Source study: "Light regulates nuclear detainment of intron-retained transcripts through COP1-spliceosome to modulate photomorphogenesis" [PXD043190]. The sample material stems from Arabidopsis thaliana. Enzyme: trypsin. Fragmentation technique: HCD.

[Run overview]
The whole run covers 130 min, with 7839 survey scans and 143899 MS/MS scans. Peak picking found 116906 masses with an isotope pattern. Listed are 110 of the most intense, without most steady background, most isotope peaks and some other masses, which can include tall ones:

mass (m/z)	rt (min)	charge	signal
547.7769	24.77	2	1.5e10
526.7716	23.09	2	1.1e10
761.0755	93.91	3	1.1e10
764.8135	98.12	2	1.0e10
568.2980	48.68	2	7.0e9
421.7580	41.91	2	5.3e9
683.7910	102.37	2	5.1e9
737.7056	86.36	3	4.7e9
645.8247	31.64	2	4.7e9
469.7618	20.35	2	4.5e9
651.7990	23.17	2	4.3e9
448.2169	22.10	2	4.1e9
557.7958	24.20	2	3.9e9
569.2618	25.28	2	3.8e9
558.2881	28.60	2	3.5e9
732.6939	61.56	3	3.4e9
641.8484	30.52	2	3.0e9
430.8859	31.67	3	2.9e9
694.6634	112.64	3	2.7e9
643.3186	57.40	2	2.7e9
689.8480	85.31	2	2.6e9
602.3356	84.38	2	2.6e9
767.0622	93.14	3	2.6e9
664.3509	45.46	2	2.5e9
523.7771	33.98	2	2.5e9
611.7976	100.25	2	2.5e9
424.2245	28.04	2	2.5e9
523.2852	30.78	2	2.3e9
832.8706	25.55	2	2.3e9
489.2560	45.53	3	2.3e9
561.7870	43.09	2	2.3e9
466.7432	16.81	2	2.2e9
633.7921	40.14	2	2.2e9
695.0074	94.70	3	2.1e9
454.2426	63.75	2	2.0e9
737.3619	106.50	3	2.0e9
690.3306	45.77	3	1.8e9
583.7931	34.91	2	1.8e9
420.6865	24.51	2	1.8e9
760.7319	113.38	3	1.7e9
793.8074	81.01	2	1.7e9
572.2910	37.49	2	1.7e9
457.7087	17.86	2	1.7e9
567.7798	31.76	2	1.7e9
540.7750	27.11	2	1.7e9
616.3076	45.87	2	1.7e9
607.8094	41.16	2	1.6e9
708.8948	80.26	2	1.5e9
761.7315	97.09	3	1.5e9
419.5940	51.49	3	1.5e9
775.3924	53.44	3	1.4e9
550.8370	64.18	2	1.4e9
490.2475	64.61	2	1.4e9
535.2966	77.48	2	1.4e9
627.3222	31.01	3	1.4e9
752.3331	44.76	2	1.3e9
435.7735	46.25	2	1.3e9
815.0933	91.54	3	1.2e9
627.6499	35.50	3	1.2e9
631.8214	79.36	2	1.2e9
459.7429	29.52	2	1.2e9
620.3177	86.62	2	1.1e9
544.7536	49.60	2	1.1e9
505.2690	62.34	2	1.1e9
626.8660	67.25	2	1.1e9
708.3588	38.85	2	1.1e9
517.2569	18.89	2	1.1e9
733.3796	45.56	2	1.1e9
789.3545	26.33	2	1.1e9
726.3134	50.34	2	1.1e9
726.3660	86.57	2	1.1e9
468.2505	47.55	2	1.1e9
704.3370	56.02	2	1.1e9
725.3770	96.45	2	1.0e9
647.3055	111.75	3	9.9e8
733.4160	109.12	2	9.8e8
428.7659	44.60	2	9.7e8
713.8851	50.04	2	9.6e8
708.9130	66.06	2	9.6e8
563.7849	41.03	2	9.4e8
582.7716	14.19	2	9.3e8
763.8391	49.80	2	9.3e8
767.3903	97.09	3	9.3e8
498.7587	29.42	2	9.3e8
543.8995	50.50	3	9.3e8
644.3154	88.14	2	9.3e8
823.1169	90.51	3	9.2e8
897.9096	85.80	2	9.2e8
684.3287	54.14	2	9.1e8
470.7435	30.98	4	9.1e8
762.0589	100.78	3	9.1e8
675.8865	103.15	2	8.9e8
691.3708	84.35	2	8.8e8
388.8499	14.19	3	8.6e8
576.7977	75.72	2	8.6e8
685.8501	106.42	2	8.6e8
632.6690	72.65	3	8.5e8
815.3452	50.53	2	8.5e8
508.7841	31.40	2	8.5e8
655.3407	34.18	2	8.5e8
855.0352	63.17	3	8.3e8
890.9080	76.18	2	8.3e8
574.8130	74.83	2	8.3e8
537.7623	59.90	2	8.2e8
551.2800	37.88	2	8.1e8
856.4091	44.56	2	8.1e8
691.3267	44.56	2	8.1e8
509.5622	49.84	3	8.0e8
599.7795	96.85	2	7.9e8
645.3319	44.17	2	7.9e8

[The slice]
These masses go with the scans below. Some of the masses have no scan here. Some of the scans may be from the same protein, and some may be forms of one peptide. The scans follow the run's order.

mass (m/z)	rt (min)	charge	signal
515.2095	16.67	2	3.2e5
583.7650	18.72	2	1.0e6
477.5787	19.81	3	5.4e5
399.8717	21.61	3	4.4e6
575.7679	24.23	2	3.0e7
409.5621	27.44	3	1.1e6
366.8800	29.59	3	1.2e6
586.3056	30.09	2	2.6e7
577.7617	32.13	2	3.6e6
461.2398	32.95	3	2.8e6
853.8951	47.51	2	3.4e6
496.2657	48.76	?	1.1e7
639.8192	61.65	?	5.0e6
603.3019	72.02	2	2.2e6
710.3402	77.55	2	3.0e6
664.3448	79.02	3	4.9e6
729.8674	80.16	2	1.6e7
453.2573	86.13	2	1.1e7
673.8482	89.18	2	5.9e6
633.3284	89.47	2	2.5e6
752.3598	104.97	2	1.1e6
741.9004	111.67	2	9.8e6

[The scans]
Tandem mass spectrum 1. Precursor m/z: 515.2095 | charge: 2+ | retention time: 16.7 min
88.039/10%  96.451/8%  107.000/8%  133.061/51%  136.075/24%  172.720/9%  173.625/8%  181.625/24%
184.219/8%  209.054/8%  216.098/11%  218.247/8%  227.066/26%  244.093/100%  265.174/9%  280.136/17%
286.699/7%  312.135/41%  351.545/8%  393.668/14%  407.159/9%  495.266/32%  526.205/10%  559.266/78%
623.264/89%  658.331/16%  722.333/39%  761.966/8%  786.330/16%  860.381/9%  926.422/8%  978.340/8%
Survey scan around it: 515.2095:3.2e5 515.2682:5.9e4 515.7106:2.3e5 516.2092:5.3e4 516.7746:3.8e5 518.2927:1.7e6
Peak identities: {"526.205": "y4", "623.264": "y5", "312.135": "y5++", "786.330": "y6", "393.668": "y6++", "244.093": "b2", "407.159": "b3", "559.266": "y5-CH4SO", "280.136": "y5-CH4SO++", "722.333": "y6-CH4SO", "227.066": "b2-NH3", "88.039": "a1", "216.098": "a2", "136.075": "immonium Y"}
Leading candidate: DQYPM[Oxidation]M[Oxidation]GR (prob. 0.55)

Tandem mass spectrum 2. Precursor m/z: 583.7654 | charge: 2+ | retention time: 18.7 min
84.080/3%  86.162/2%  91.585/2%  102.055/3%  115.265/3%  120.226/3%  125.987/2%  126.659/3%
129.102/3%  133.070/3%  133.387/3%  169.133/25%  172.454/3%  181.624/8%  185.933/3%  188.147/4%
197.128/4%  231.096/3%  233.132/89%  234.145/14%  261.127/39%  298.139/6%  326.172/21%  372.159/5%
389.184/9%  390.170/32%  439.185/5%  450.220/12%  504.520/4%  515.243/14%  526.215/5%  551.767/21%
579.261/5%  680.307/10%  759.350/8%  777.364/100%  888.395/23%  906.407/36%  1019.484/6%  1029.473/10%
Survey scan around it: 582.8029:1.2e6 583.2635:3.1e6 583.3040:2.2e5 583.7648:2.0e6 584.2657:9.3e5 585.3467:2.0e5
Peak identities: {"234.145": "y2", "450.220": "y4", "579.261": "y5", "680.307": "y6", "777.364": "y7", "389.184": "y7++", "906.407": "y8", "1019.484": "y9", "261.127": "b2", "390.170": "b3", "129.102": "y1-H2O", "759.350": "y7-H2O", "888.395": "y8-H2O", "197.128": "b2-CH4SO", "326.172": "b3-CH4SO", "372.159": "b3-H2O", "233.132": "a2", "551.767": "prec-CH4SO++", "231.096": "int(TE)", "84.080": "immonium K-NH3", "102.055": "immonium E"}
Leading candidate: M[Oxidation]IEPTESESK (prob. 0.99)

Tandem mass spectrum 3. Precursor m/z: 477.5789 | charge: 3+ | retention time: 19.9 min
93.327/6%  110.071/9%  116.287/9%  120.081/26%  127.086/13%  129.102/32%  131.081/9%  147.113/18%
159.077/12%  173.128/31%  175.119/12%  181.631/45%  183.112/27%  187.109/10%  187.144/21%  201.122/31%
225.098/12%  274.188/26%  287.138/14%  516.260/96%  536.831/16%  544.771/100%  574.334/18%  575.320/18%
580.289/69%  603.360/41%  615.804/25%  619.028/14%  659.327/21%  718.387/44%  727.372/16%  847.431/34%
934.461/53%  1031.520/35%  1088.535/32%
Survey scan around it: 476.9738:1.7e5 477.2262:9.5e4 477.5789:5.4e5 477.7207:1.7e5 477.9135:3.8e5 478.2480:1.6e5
Peak identities: {"147.113": "y1", "603.360": "y5", "718.387": "y6", "847.431": "y7", "934.461": "y8", "1031.520": "y9", "516.260": "y9++", "1088.535": "y10", "544.771": "y10++", "580.289": "y11++", "615.804": "y12++", "659.327": "y13++", "201.122": "b2", "129.102": "y1-H2O", "183.112": "b2-H2O", "173.128": "a2", "131.081": "int(SA-CO)", "159.077": "int(SA)", "287.138": "int(SAAG)"}
Leading candidate: LSAAGPSEDSNVRK (prob. 0.99)

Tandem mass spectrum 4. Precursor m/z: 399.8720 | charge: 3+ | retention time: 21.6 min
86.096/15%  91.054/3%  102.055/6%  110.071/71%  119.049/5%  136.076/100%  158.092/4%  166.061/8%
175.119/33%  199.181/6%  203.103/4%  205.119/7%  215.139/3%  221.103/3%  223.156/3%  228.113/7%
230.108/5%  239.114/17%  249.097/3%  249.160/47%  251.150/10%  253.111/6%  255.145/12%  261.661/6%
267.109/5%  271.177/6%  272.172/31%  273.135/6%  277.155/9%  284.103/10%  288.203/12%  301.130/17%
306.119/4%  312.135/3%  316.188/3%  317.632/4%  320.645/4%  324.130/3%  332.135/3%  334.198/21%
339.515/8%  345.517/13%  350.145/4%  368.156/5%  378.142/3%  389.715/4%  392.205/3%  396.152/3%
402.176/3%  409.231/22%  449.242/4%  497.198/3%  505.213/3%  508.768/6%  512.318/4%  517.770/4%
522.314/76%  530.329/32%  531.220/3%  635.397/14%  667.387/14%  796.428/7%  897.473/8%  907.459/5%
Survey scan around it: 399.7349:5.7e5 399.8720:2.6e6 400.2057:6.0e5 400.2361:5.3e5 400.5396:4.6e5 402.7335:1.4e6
Peak identities: {"175.119": "y1", "288.203": "y2", "530.329": "y4", "667.387": "y5", "334.198": "y5++", "796.428": "y6", "897.473": "y7", "449.242": "y7++", "517.770": "y8++", "345.517": "y8+++", "301.130": "b2", "402.176": "b3", "531.220": "b4", "158.092": "y1-NH3", "271.177": "y2-NH3", "512.318": "y4-H2O", "389.715": "y6-H2O++", "508.768": "y8-H2O++", "273.135": "a2", "221.103": "int(HT-H2O)", "239.114": "int(HT)", "249.097": "int(EH-H2O)", "267.109": "int(EH)", "350.145": "int(HTE-H2O)", "368.156": "int(HTE)", "378.142": "int(EHE-H2O)", "396.152": "int(EHE)", "497.198": "int(TEHE)", "505.213": "int(HTEH)", "86.096": "immonium L/I", "102.055": "immonium E", "110.071": "immonium H", "136.076": "immonium Y"}
Leading candidate: YHTEHELLR (prob. 0.99)

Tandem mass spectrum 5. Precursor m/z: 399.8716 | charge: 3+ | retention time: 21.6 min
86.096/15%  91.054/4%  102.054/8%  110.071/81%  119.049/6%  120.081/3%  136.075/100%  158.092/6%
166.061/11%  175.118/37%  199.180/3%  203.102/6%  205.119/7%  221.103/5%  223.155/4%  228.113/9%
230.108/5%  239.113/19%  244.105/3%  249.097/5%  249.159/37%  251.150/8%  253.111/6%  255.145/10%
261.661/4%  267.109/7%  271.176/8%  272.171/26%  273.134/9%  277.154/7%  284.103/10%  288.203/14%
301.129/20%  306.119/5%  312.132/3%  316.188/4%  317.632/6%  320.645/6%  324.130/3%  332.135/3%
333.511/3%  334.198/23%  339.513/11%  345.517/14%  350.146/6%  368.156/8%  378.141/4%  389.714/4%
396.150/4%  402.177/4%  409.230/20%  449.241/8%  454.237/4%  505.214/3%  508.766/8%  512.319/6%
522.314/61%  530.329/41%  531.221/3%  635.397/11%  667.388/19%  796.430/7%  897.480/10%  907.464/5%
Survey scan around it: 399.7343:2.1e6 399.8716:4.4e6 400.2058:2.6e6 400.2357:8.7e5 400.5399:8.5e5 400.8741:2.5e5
Same precursor as scan 4 and at about the same time. The peaks in common include that scan's y2, y4, y5, y5++, y6, y7, y7++ and y8+++.
Peak identities: {"175.118": "y1", "288.203": "y2", "530.329": "y4", "667.388": "y5", "334.198": "y5++", "796.430": "y6", "897.480": "y7", "449.241": "y7++", "345.517": "y8+++", "301.129": "b2", "402.177": "b3", "531.221": "b4", "158.092": "y1-NH3", "271.176": "y2-NH3", "512.319": "y4-H2O", "389.714": "y6-H2O++", "508.766": "y8-H2O++", "273.134": "a2", "221.103": "int(HT-H2O)", "239.113": "int(HT)", "249.097": "int(EH-H2O)", "267.109": "int(EH)", "350.146": "int(HTE-H2O)", "368.156": "int(HTE)", "378.141": "int(EHE-H2O)", "396.150": "int(EHE)", "505.214": "int(HTEH)", "86.096": "immonium L/I", "102.054": "immonium E", "110.071": "immonium H", "136.075": "immonium Y"}
Leading candidate: YHTEHELLR (prob. 0.99)

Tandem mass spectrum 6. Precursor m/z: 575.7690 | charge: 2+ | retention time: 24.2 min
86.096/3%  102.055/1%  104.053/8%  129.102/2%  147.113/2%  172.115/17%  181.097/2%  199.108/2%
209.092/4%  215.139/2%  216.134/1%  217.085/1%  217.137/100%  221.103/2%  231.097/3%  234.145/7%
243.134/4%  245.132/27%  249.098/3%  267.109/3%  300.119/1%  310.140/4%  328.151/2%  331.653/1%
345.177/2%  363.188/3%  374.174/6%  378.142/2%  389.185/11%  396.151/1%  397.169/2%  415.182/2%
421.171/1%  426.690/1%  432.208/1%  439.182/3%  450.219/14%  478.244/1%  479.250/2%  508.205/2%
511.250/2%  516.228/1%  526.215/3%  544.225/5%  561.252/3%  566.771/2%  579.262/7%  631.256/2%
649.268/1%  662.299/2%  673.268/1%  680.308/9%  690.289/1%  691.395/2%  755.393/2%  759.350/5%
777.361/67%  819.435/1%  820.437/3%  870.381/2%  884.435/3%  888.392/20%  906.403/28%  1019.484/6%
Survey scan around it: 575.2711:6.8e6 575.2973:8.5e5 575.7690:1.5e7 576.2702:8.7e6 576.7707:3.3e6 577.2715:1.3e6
Against scan 2, this peptide measures about 15.99 Da lighter. Shared peaks include that scan's y2, y4, y5, y6, y7, y7++, y8 and y9. Shifted by that mass: that scan's b2 to 245.132, b3 to 374.174.
Peak identities: {"147.113": "y1", "234.145": "y2", "363.188": "y3", "450.219": "y4", "579.262": "y5", "680.308": "y6", "777.361": "y7", "389.185": "y7++", "906.403": "y8", "1019.484": "y9", "245.132": "b2", "374.174": "b3", "129.102": "y1-H2O", "216.134": "y2-H2O", "345.177": "y3-H2O", "432.208": "y4-H2O", "561.252": "y5-H2O", "662.299": "y6-H2O", "331.653": "y6-H2O++", "759.350": "y7-H2O", "888.392": "y8-H2O", "217.137": "a2", "181.097": "int(PT-H2O)", "199.108": "int(PT)", "215.139": "int(IE-CO)", "231.097": "int(TE)", "243.134": "int(IE)", "310.140": "int(EPT-H2O)", "328.151": "int(EPT)", "415.182": "int(PTES)", "544.225": "int(PTESE)", "631.256": "int(PTESES)", "86.096": "immonium L/I", "102.055": "immonium E", "104.053": "immonium M"}
Leading candidate: MIEPTESESK (prob. 0.99)

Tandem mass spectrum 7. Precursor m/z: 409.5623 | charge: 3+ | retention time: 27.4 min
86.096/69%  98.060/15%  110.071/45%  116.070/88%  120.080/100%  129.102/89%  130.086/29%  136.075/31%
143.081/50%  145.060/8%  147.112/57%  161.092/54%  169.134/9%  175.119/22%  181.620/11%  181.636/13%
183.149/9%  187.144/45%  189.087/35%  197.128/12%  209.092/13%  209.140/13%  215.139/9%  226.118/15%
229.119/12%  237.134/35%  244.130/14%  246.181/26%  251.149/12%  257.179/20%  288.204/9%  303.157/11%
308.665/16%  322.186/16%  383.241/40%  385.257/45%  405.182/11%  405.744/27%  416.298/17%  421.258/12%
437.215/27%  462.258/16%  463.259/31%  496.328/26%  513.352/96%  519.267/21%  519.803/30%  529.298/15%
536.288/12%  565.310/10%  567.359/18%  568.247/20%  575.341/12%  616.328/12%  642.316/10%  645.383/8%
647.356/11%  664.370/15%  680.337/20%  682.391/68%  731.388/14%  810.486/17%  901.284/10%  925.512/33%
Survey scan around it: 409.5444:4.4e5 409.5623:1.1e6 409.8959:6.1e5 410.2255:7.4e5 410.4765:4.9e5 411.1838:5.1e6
Peak identities: {"147.112": "y1", "246.181": "y2", "383.241": "y3", "496.328": "y4", "567.359": "y5", "682.391": "y6", "810.486": "y7", "405.744": "y7++", "925.512": "y8", "463.259": "y8++", "519.803": "y9++", "189.087": "b2", "129.102": "y1-H2O", "130.086": "y1-NH3", "664.370": "y6-H2O", "642.316": "b6-H2O", "161.092": "a2", "322.186": "int(ALH)", "421.258": "int(ALHV)", "437.215": "int(DALH)", "86.096": "immonium L/I", "110.071": "immonium H"}
Leading candidate: STIDKDALHVK (prob. 0.99)

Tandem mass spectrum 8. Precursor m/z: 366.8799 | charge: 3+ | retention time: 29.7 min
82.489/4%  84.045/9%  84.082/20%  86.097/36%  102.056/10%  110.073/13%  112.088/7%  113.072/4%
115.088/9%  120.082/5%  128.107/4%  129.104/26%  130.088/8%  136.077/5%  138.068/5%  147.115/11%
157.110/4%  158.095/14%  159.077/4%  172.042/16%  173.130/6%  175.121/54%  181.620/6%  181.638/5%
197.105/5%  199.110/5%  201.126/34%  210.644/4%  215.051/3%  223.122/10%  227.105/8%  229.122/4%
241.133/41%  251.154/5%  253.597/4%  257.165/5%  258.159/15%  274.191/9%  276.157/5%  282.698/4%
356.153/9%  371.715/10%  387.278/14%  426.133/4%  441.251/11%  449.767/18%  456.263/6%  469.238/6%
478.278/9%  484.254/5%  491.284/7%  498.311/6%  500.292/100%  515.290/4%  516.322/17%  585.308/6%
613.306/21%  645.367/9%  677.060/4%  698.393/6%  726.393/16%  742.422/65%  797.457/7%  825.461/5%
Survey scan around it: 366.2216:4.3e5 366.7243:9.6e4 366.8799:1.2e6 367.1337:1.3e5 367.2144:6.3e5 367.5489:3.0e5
Peak identities: {"175.121": "y1", "274.191": "y2", "387.278": "y3", "516.322": "y4", "645.367": "y5", "742.422": "y6", "371.715": "y6++", "449.767": "y7++", "500.292": "y8++", "201.126": "b2", "825.461": "b7", "157.110": "y1-H2O", "158.095": "y1-NH3", "257.165": "y2-NH3", "498.311": "y4-H2O", "441.251": "y7-NH3++", "491.284": "y8-H2O++", "173.130": "a2", "199.110": "int(PE-CO)", "227.105": "int(PE)", "258.159": "int(TR)", "356.153": "int(PEE)", "469.238": "int(PEEL)", "84.045": "immonium E-H2O", "86.097": "immonium L/I", "102.056": "immonium E", "112.088": "immonium R-NH3"}
Leading candidate: VTRPEELVR (prob. 0.99)

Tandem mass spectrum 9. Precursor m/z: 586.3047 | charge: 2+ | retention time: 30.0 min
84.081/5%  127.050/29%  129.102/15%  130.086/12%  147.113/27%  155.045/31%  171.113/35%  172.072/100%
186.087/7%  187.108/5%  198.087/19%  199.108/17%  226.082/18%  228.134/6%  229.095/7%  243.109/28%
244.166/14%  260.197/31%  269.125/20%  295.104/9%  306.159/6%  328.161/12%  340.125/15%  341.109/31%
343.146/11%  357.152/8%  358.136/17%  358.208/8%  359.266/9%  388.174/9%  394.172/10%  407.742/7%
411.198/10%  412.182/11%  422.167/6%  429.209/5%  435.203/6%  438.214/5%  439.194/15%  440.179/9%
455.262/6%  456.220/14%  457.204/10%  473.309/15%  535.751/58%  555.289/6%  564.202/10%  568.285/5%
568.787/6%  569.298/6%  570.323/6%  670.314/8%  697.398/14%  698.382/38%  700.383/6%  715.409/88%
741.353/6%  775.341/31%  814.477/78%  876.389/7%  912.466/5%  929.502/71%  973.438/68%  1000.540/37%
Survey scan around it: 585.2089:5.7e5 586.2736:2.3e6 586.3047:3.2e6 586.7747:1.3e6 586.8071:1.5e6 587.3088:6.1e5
Peak identities: {"147.113": "y1", "260.197": "y2", "359.266": "y3", "473.309": "y4", "715.409": "y6", "358.208": "y6++", "814.477": "y7", "407.742": "y7++", "929.502": "y8", "1000.540": "y9", "172.072": "b2", "243.109": "b3", "358.136": "b4", "457.204": "b5", "129.102": "y1-H2O", "130.086": "y1-NH3", "570.323": "y5-NH3", "698.382": "y6-NH3", "155.045": "b2-NH3", "226.082": "b3-NH3", "340.125": "b4-H2O", "341.109": "b4-NH3", "439.194": "b5-H2O", "440.179": "b5-NH3", "429.209": "a5", "186.087": "int(NA)", "228.134": "int(VQ)", "229.095": "int(NN)", "328.161": "int(NNV)", "357.152": "int(QNN)", "456.220": "int(VQNN)", "84.081": "immonium K-NH3"}
Leading candidate: GNADVQNNVLK (prob. 0.99)
Probable second peptide in the scan: TPPTPQDEMR, 2+, precursor 586.27. Ions: b2 199.108, y2 306.159, y3 435.203, y6 775.341, y7 876.389, y8 973.438

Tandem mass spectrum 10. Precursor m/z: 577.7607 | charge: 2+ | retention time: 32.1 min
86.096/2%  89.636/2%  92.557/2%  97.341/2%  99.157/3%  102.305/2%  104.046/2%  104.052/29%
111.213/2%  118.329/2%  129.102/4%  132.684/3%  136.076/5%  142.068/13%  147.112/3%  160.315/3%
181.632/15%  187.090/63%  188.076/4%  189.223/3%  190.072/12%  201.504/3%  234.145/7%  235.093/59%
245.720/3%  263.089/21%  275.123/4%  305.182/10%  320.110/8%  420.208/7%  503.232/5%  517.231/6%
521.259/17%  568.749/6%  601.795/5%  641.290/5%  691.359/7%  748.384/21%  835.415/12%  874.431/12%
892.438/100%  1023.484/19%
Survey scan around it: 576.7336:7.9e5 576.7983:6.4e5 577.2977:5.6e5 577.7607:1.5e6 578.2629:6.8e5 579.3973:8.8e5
Peak identities: {"147.112": "y1", "234.145": "y2", "305.182": "y3", "420.208": "y4", "521.259": "y5", "691.359": "y7", "748.384": "y8", "835.415": "y9", "892.438": "y10", "1023.484": "y11", "263.089": "b2", "320.110": "b3", "129.102": "y1-H2O", "874.431": "y10-H2O", "503.232": "y11-H2O++", "235.093": "a2", "86.096": "immonium L/I", "104.052": "immonium M"}
Leading candidate: MMGSGGLTDASK (prob. 0.99)

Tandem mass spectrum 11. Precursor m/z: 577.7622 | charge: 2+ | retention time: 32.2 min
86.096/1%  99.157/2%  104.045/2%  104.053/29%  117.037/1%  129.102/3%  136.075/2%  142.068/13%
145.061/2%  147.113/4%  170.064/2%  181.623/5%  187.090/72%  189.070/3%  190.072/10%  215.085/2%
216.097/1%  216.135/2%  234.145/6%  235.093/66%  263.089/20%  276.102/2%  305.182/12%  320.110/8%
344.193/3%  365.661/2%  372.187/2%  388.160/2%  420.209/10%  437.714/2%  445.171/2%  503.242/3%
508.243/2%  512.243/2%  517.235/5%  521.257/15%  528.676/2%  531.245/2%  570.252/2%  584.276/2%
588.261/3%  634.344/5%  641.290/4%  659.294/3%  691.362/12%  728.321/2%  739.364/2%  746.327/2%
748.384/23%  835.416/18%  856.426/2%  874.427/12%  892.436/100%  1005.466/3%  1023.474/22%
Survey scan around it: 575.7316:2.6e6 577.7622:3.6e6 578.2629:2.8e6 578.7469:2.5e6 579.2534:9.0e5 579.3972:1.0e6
The same precursor as scan 10 and at about the same time. Recurring here: scan 10's y3, y4, y5, y7, y8, y9, y10 and y11.
Peak identities: {"147.113": "y1", "234.145": "y2", "305.182": "y3", "420.209": "y4", "521.257": "y5", "634.344": "y6", "691.362": "y7", "748.384": "y8", "835.416": "y9", "892.436": "y10", "1023.474": "y11", "512.243": "y11++", "263.089": "b2", "320.110": "b3", "129.102": "y1-H2O", "216.135": "y2-H2O", "503.242": "y5-H2O", "874.427": "y10-H2O", "437.714": "y10-H2O++", "1005.466": "y11-H2O", "235.093": "a2", "145.061": "int(GS)", "189.070": "int(MG)", "276.102": "int(MGS)", "86.096": "immonium L/I", "104.053": "immonium M"}
Leading candidate: MMGSGGLTDASK (prob. 0.99)

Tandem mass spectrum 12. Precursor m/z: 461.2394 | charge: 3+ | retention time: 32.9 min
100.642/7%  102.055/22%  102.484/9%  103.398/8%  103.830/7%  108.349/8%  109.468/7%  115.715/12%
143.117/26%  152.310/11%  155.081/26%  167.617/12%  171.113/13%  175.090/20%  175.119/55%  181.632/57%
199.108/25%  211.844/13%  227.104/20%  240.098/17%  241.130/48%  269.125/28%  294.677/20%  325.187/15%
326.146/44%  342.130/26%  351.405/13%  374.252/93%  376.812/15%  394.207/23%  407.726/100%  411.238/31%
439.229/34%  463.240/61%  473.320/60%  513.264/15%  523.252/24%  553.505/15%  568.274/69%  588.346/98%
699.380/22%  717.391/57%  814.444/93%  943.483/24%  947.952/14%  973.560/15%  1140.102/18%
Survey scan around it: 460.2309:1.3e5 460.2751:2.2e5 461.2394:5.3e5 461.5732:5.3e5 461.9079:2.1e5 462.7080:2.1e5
Peak identities: {"175.119": "y1", "374.252": "y3", "473.320": "y4", "588.346": "y5", "294.677": "y5++", "717.391": "y6", "814.444": "y7", "407.726": "y7++", "943.483": "y8", "269.125": "b3", "326.146": "b4", "439.229": "b5", "568.274": "b6", "699.380": "y6-H2O", "463.240": "y8-H2O++", "241.130": "a3", "411.238": "a5", "143.117": "int(GI-CO)", "155.081": "int(T[Dehydrated]A)", "171.113": "int(GI)", "199.108": "int(EP-CO)", "227.104": "int(EP)", "325.187": "int(T[Dehydrated]AGI)", "342.130": "int(PED)", "102.055": "immonium E"}
Leading candidate: NT[Dehydrated]AGIEPEDVAKR (prob. 0.75) / NTAGIE[Dehydrated]PEDVAKR (prob. 0.05)

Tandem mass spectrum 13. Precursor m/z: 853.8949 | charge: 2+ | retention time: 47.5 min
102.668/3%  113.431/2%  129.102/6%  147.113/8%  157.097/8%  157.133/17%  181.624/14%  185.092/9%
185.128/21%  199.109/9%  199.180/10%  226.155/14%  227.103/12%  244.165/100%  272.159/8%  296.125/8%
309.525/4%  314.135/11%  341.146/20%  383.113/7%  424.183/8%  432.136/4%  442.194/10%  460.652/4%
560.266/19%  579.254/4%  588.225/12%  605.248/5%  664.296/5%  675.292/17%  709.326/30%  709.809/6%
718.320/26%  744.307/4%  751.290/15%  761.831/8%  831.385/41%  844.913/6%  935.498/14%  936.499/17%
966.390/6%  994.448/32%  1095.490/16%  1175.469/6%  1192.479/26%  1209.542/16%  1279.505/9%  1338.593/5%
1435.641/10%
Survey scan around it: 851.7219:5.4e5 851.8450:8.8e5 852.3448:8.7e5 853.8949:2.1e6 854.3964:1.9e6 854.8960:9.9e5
Peak identities: {"147.113": "y1", "244.165": "y2", "560.266": "y6", "675.292": "y7", "831.385": "y9", "994.448": "y10", "1095.490": "y11", "1209.542": "y12", "1338.593": "y13", "1435.641": "y14", "718.320": "y14++", "761.831": "y15++", "185.128": "b2", "272.159": "b3", "129.102": "y1-H2O", "226.155": "y2-H2O", "709.326": "y14-H2O++", "709.809": "y14-NH3++", "157.133": "a2", "157.097": "int(GV)", "185.092": "int(SP)", "199.109": "int(PE-CO)", "227.103": "int(PE)", "296.125": "int(SPE-H2O)", "314.135": "int(SPE)", "341.146": "int(PEN)", "442.194": "int(PENT)"}
Leading candidate: ALSPENTYGVDSGGDPK (prob. 0.99)

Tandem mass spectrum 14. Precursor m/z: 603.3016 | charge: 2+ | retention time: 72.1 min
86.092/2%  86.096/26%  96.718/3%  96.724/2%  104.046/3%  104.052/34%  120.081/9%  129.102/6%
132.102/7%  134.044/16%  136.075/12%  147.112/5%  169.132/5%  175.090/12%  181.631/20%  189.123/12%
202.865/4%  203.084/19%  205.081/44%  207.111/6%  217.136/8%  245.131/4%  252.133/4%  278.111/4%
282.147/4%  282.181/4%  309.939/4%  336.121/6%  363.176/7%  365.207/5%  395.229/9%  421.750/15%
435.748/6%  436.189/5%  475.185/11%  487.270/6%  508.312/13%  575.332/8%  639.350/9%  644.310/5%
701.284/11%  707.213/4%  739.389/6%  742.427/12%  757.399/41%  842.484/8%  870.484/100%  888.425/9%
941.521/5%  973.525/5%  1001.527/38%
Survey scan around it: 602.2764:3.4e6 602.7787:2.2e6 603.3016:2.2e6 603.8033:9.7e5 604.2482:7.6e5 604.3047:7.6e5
Peak identities: {"134.044": "y1", "205.081": "y2", "336.121": "y3", "363.176": "b4", "644.310": "b7", "757.399": "b8", "870.484": "b9", "435.748": "b9++", "1001.527": "b10", "739.389": "b8-H2O", "842.484": "a9", "973.525": "a10", "175.090": "int(MA-CO)", "203.084": "int(MA)", "217.136": "int(LM-CO)", "245.131": "int(LM)", "395.229": "int(PPSL)", "508.312": "int(PPSLL)", "639.350": "int(PPSLLM)", "86.096": "immonium L/I", "104.052": "immonium M"}
Leading candidate: GAPHPPSLLMAD (prob. 0.99)

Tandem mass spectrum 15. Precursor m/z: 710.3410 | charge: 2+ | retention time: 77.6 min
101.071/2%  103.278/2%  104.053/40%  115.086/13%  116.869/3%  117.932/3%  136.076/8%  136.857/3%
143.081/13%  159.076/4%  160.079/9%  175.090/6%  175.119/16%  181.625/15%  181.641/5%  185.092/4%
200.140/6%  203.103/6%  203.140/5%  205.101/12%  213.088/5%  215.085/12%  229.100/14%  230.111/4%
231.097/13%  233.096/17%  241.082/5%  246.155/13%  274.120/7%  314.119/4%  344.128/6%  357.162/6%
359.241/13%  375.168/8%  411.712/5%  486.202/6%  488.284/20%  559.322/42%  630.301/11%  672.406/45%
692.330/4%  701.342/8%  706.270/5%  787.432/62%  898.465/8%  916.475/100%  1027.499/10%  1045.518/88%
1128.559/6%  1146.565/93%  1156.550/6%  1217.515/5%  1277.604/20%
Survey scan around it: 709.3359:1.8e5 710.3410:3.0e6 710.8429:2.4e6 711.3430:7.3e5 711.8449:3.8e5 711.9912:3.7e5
Peak identities: {"175.119": "y1", "246.155": "y2", "359.241": "y3", "488.284": "y4", "559.322": "y5", "672.406": "y6", "787.432": "y7", "916.475": "y8", "1045.518": "y9", "1146.565": "y10", "1277.604": "y11", "143.081": "b2", "274.120": "b3", "375.168": "b4", "898.465": "y8-H2O", "1027.499": "y9-H2O", "1128.559": "y10-H2O", "630.301": "y11-H2O++", "357.162": "b4-H2O", "486.202": "b5-H2O", "115.086": "a2", "701.342": "prec-H2O++", "203.103": "int(TE-CO)", "205.101": "int(MT-CO)", "213.088": "int(TE-H2O)", "215.085": "int(MT-H2O)", "231.097": "int(TE)", "233.096": "int(MT)", "104.053": "immonium M"}
Leading candidate: AAMTEEDLAELAR (prob. 0.99)

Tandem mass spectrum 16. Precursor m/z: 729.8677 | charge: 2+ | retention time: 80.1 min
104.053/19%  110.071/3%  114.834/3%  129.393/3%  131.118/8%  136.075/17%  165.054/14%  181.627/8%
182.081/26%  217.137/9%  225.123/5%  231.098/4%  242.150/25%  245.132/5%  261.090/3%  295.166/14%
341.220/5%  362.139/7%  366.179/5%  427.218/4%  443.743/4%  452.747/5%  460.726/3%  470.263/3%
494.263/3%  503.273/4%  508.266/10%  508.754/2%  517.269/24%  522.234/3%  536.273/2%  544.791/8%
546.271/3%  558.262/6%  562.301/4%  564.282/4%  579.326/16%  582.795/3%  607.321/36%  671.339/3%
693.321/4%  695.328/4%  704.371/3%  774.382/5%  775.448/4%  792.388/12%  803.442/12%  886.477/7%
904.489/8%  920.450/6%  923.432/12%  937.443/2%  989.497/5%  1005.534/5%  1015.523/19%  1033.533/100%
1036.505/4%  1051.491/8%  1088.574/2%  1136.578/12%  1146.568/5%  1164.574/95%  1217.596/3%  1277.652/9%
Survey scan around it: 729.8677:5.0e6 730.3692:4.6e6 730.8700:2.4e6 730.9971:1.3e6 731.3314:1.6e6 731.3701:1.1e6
Peak identities: {"182.081": "y1", "295.166": "y2", "1217.596": "y10", "242.150": "b2", "341.220": "b3", "470.263": "b4", "607.321": "b5", "704.371": "b6", "803.442": "b7", "904.489": "b8", "452.747": "b8++", "1033.533": "b9", "517.269": "b9++", "1164.574": "b10", "582.795": "b10++", "1277.652": "b11", "225.123": "b2-NH3", "886.477": "b8-H2O", "443.743": "b8-H2O++", "1015.523": "b9-H2O", "508.266": "b9-H2O++", "508.754": "b9-NH3++", "1146.568": "b10-H2O", "579.326": "a5", "775.448": "a7", "1005.534": "a9", "1136.578": "a10", "217.137": "int(MI-CO)", "231.098": "int(TE)", "245.132": "int(MI)", "261.090": "int(EM)", "362.139": "int(TEM)", "366.179": "int(VEH)", "427.218": "int(PVTE)", "558.262": "int(PVTEM)", "671.339": "int(PVTEMI)", "104.053": "immonium M", "110.071": "immonium H", "136.075": "immonium Y"}
Leading candidate: IQVEHPVTEMIY (prob. 0.99)

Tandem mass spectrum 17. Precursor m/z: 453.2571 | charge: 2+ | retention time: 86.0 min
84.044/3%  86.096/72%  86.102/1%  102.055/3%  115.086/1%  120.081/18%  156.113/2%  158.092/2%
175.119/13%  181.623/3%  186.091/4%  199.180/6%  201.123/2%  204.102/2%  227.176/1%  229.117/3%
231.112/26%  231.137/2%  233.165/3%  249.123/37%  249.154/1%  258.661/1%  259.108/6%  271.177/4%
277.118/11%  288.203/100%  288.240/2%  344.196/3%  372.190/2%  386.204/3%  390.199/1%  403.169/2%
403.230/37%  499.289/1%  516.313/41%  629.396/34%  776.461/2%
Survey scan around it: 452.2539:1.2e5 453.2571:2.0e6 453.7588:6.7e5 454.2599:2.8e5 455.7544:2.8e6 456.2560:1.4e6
Peak identities: {"175.119": "y1", "288.203": "y2", "403.230": "y3", "516.313": "y4", "258.661": "y4++", "629.396": "y5", "776.461": "y6", "277.118": "b2", "390.199": "b3", "158.092": "y1-NH3", "271.177": "y2-NH3", "386.204": "y3-NH3", "499.289": "y4-NH3", "259.108": "b2-H2O", "372.190": "b3-H2O", "102.055": "a1", "249.123": "a2", "199.180": "int(II-CO)", "201.123": "int(ID-CO)", "227.176": "int(II)", "229.117": "int(ID)", "84.044": "immonium E-H2O", "86.096": "immonium L/I", "120.081": "immonium F"}
Leading candidate: EFIIDLR (prob. 0.99)

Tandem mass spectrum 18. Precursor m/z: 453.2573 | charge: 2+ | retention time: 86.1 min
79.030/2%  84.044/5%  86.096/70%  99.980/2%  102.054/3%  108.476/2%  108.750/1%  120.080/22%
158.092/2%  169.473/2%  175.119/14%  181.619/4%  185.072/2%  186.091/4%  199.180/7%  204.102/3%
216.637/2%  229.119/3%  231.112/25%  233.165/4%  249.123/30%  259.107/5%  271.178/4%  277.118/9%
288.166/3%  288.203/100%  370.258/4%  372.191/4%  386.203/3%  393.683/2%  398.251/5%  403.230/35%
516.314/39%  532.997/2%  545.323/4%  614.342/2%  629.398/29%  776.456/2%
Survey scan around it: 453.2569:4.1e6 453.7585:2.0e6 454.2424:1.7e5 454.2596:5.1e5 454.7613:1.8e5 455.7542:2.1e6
Same precursor as scan 17 and at about the same time. The peaks in common include scan 17's b2, y1, y2, y3, y4 and y5.
Peak identities: {"175.119": "y1", "288.203": "y2", "403.230": "y3", "516.314": "y4", "629.398": "y5", "277.118": "b2", "158.092": "y1-NH3", "271.178": "y2-NH3", "386.203": "y3-NH3", "259.107": "b2-H2O", "372.191": "b3-H2O", "102.054": "a1", "249.123": "a2", "229.119": "int(ID)", "84.044": "immonium E-H2O", "86.096": "immonium L/I", "120.080": "immonium F"}
Leading candidate: EFIIDLR (prob. 0.99)

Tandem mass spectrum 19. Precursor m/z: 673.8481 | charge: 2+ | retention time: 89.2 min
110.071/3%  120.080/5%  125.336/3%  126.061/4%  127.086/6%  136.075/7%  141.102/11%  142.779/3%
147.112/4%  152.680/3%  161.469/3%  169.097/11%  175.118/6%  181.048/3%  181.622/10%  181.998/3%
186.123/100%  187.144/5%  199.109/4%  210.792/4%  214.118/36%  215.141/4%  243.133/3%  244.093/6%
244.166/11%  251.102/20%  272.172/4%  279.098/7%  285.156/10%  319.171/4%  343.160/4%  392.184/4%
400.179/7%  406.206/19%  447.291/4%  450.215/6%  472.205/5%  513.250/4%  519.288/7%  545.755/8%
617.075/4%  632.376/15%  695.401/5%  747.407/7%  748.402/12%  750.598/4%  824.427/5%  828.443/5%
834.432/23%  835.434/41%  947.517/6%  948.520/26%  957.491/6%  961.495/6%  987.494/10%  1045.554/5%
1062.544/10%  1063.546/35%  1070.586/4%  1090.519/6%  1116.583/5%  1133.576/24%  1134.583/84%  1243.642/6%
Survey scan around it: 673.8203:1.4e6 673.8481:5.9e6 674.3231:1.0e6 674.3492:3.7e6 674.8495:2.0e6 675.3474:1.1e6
Peak identities: {"175.118": "y1", "319.171": "y3", "406.206": "y4", "519.288": "y5", "632.376": "y6", "747.407": "y7", "834.432": "y8", "947.517": "y9", "1062.544": "y10", "1133.576": "y11", "214.118": "b2", "285.156": "b3", "400.179": "b4", "186.123": "a2"}
Leading candidate: NVADLSDLISSGR (prob. 0.99)

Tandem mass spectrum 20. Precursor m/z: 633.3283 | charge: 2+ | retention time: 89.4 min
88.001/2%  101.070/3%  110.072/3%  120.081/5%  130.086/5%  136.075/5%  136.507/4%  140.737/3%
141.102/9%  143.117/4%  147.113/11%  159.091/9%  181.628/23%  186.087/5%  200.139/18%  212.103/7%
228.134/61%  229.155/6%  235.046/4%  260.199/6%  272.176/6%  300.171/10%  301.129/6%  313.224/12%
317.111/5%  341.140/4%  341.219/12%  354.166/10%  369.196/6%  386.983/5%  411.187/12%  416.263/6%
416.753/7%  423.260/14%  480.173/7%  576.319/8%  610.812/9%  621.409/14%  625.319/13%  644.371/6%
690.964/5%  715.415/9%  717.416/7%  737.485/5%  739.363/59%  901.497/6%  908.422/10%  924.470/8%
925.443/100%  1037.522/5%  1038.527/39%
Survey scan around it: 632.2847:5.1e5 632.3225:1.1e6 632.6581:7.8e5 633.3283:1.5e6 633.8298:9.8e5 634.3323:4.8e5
Peak identities: {"147.113": "y1", "260.199": "y2", "423.260": "y3", "625.319": "y5", "739.363": "y6", "925.443": "y7", "1038.527": "y8", "228.134": "b3", "341.219": "b4", "130.086": "y1-NH3", "908.422": "y7-NH3", "200.139": "a3", "313.224": "a4", "272.176": "int(LW-CO)", "300.171": "int(LW)", "301.129": "int(WN)", "317.111": "int(NSD)", "480.173": "int(NSDY)", "136.075": "immonium Y", "159.091": "immonium W"}
Leading candidate: GGILWNSDYLK (prob. 0.99)

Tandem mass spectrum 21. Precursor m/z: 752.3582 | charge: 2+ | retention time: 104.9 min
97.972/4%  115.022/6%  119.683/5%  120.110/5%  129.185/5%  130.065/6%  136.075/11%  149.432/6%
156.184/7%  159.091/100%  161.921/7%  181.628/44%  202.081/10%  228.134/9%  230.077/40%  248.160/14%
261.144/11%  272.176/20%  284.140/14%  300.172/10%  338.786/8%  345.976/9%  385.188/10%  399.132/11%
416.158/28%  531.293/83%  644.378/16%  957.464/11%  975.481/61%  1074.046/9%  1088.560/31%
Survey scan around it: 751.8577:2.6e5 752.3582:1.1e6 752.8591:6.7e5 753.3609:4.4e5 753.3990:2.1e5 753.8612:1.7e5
Peak identities: {"248.160": "y2", "531.293": "y4", "644.378": "y5", "975.481": "y8", "1088.560": "y9", "230.077": "b2", "416.158": "b3", "957.464": "y8-H2O", "399.132": "b3-NH3", "202.081": "a2", "272.176": "int(WI-CO)", "284.140": "int(PW)", "300.172": "int(WI)", "385.188": "int(PWT)", "159.091": "immonium W"}
Leading candidate: DNWIDTDLPWTK (prob. 0.99)

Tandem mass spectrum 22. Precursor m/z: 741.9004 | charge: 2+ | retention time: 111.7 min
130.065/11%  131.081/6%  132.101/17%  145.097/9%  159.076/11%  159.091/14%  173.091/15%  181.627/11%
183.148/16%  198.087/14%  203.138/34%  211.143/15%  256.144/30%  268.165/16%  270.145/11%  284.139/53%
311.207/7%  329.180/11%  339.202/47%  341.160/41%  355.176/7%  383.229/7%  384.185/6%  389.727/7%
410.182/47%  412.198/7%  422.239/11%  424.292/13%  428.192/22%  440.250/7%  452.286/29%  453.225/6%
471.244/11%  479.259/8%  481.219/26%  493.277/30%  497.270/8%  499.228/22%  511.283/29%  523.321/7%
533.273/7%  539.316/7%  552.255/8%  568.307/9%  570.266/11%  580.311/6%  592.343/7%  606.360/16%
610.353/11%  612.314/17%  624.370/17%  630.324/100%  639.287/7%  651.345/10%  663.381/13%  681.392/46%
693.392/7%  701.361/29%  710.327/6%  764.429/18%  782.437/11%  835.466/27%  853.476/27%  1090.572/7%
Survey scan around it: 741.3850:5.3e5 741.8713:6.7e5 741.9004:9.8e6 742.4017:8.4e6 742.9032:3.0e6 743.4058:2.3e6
Peak identities: {"132.101": "y1", "203.138": "y2", "533.273": "y5", "630.324": "y6", "701.361": "y7", "173.091": "b2", "270.145": "b3", "383.229": "b4", "440.250": "b5", "511.283": "b6", "624.370": "b7", "782.437": "b9", "853.476": "b10", "329.180": "y4-H2O", "612.314": "y6-H2O", "422.239": "b5-H2O", "493.277": "b6-H2O", "606.360": "b7-H2O", "693.392": "b8-H2O", "764.429": "b9-H2O", "835.466": "b10-H2O", "145.097": "a2", "131.081": "int(SA-CO)", "159.076": "int(SA)", "183.148": "int(PL-CO)", "211.143": "int(PL)", "256.144": "int(PW-CO)", "268.165": "int(PLG)", "284.139": "int(PW)", "339.202": "int(APLG)", "341.160": "int(PWG)", "355.176": "int(APW)", "412.198": "int(APWG)", "428.192": "int(PWGS)", "452.286": "int(PLGAI)", "499.228": "int(PWGSA)", "539.316": "int(PLGAIS)", "159.091": "immonium W"}
Leading candidate: TAPLGAISAAPWGSAL (prob. 0.99)

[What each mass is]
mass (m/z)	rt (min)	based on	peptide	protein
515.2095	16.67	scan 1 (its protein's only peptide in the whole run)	DQYPM[Oxidation]M[Oxidation]GR (uncertain)	At4g25140, if the peptide is right (rests on one peptide)
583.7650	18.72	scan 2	M[Oxidation]IEPTESESK	GLDP1 (or a close relative)
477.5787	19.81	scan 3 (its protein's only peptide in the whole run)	LSAAGPSEDSNVRK	SYP43 (rests on one peptide)
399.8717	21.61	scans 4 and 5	YHTEHELLR	GLDP1 (or a close relative)
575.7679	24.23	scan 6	MIEPTESESK	GLDP1 (or a close relative)
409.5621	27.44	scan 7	STIDKDALHVK	CAC2
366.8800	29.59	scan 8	VTRPEELVR	Signal recognition particle subunit SRP68 (A0A654GEA1)
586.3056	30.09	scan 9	GNADVQNNVLK	GLDP1
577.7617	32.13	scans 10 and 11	MMGSGGLTDASK	GLDP1 (or a close relative)
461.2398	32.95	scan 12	NT[Dehydrated]AGIEPEDVAKR (site uncertain)	GLDP1 (or a close relative)
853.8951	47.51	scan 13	ALSPENTYGVDSGGDPK	PREP1
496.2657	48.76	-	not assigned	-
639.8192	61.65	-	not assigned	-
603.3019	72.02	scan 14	GAPHPPSLLMAD	GLDP1 (or a close relative)
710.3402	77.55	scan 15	AAMTEEDLAELAR	PREP1
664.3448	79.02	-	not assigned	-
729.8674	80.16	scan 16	IQVEHPVTEMIY	CAC2
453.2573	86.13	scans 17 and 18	EFIIDLR	GLDP1 (or a close relative)
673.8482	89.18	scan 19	NVADLSDLISSGR	Signal recognition particle subunit SRP68 (A0A654GEA1)
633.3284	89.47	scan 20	GGILWNSDYLK	T11I11.160
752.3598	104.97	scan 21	DNWIDTDLPWTK	T11I11.160
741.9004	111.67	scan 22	TAPLGAISAAPWGSAL	GLDP1

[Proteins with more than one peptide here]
- Scans 2, 4, 5, 6, 9, 10, 11, 12, 14, 17, 18 and 22: 8 peptides of Glycine dehydrogenase (decarboxylating) 1, mitochondrial (GLDP1, Q94B78). These scans cover residues 548-556, 817-832, 843-854, 885-891, 895-907, 927-936 and 959-981 of its 1037 residues. 6 of the peptides could also come from a close relative.
- Scans 7 and 16: 2 peptides of Biotin carboxylase, chloroplastic (CAC2, O04983). These scans cover residues 105-115 and 365-376 of its 537 residues.
- Scans 8 and 19: 2 peptides of Signal recognition particle subunit SRP68 (At5g61970, A0A654GEA1). These scans cover residues 384-392 and 400-412 of its 605 residues.
- Scans 13 and 15: 2 peptides of Presequence protease 1, chloroplastic/mitochondrial (PREP1, Q9LJL3). These scans cover residues 281-297 and 589-601 of its 1080 residues.
- Scans 20 and 21: 2 peptides of AT4g34920/F11I11_160 (T11I11.160, Q9SW43). These scans cover residues 203-225 of its 318 residues.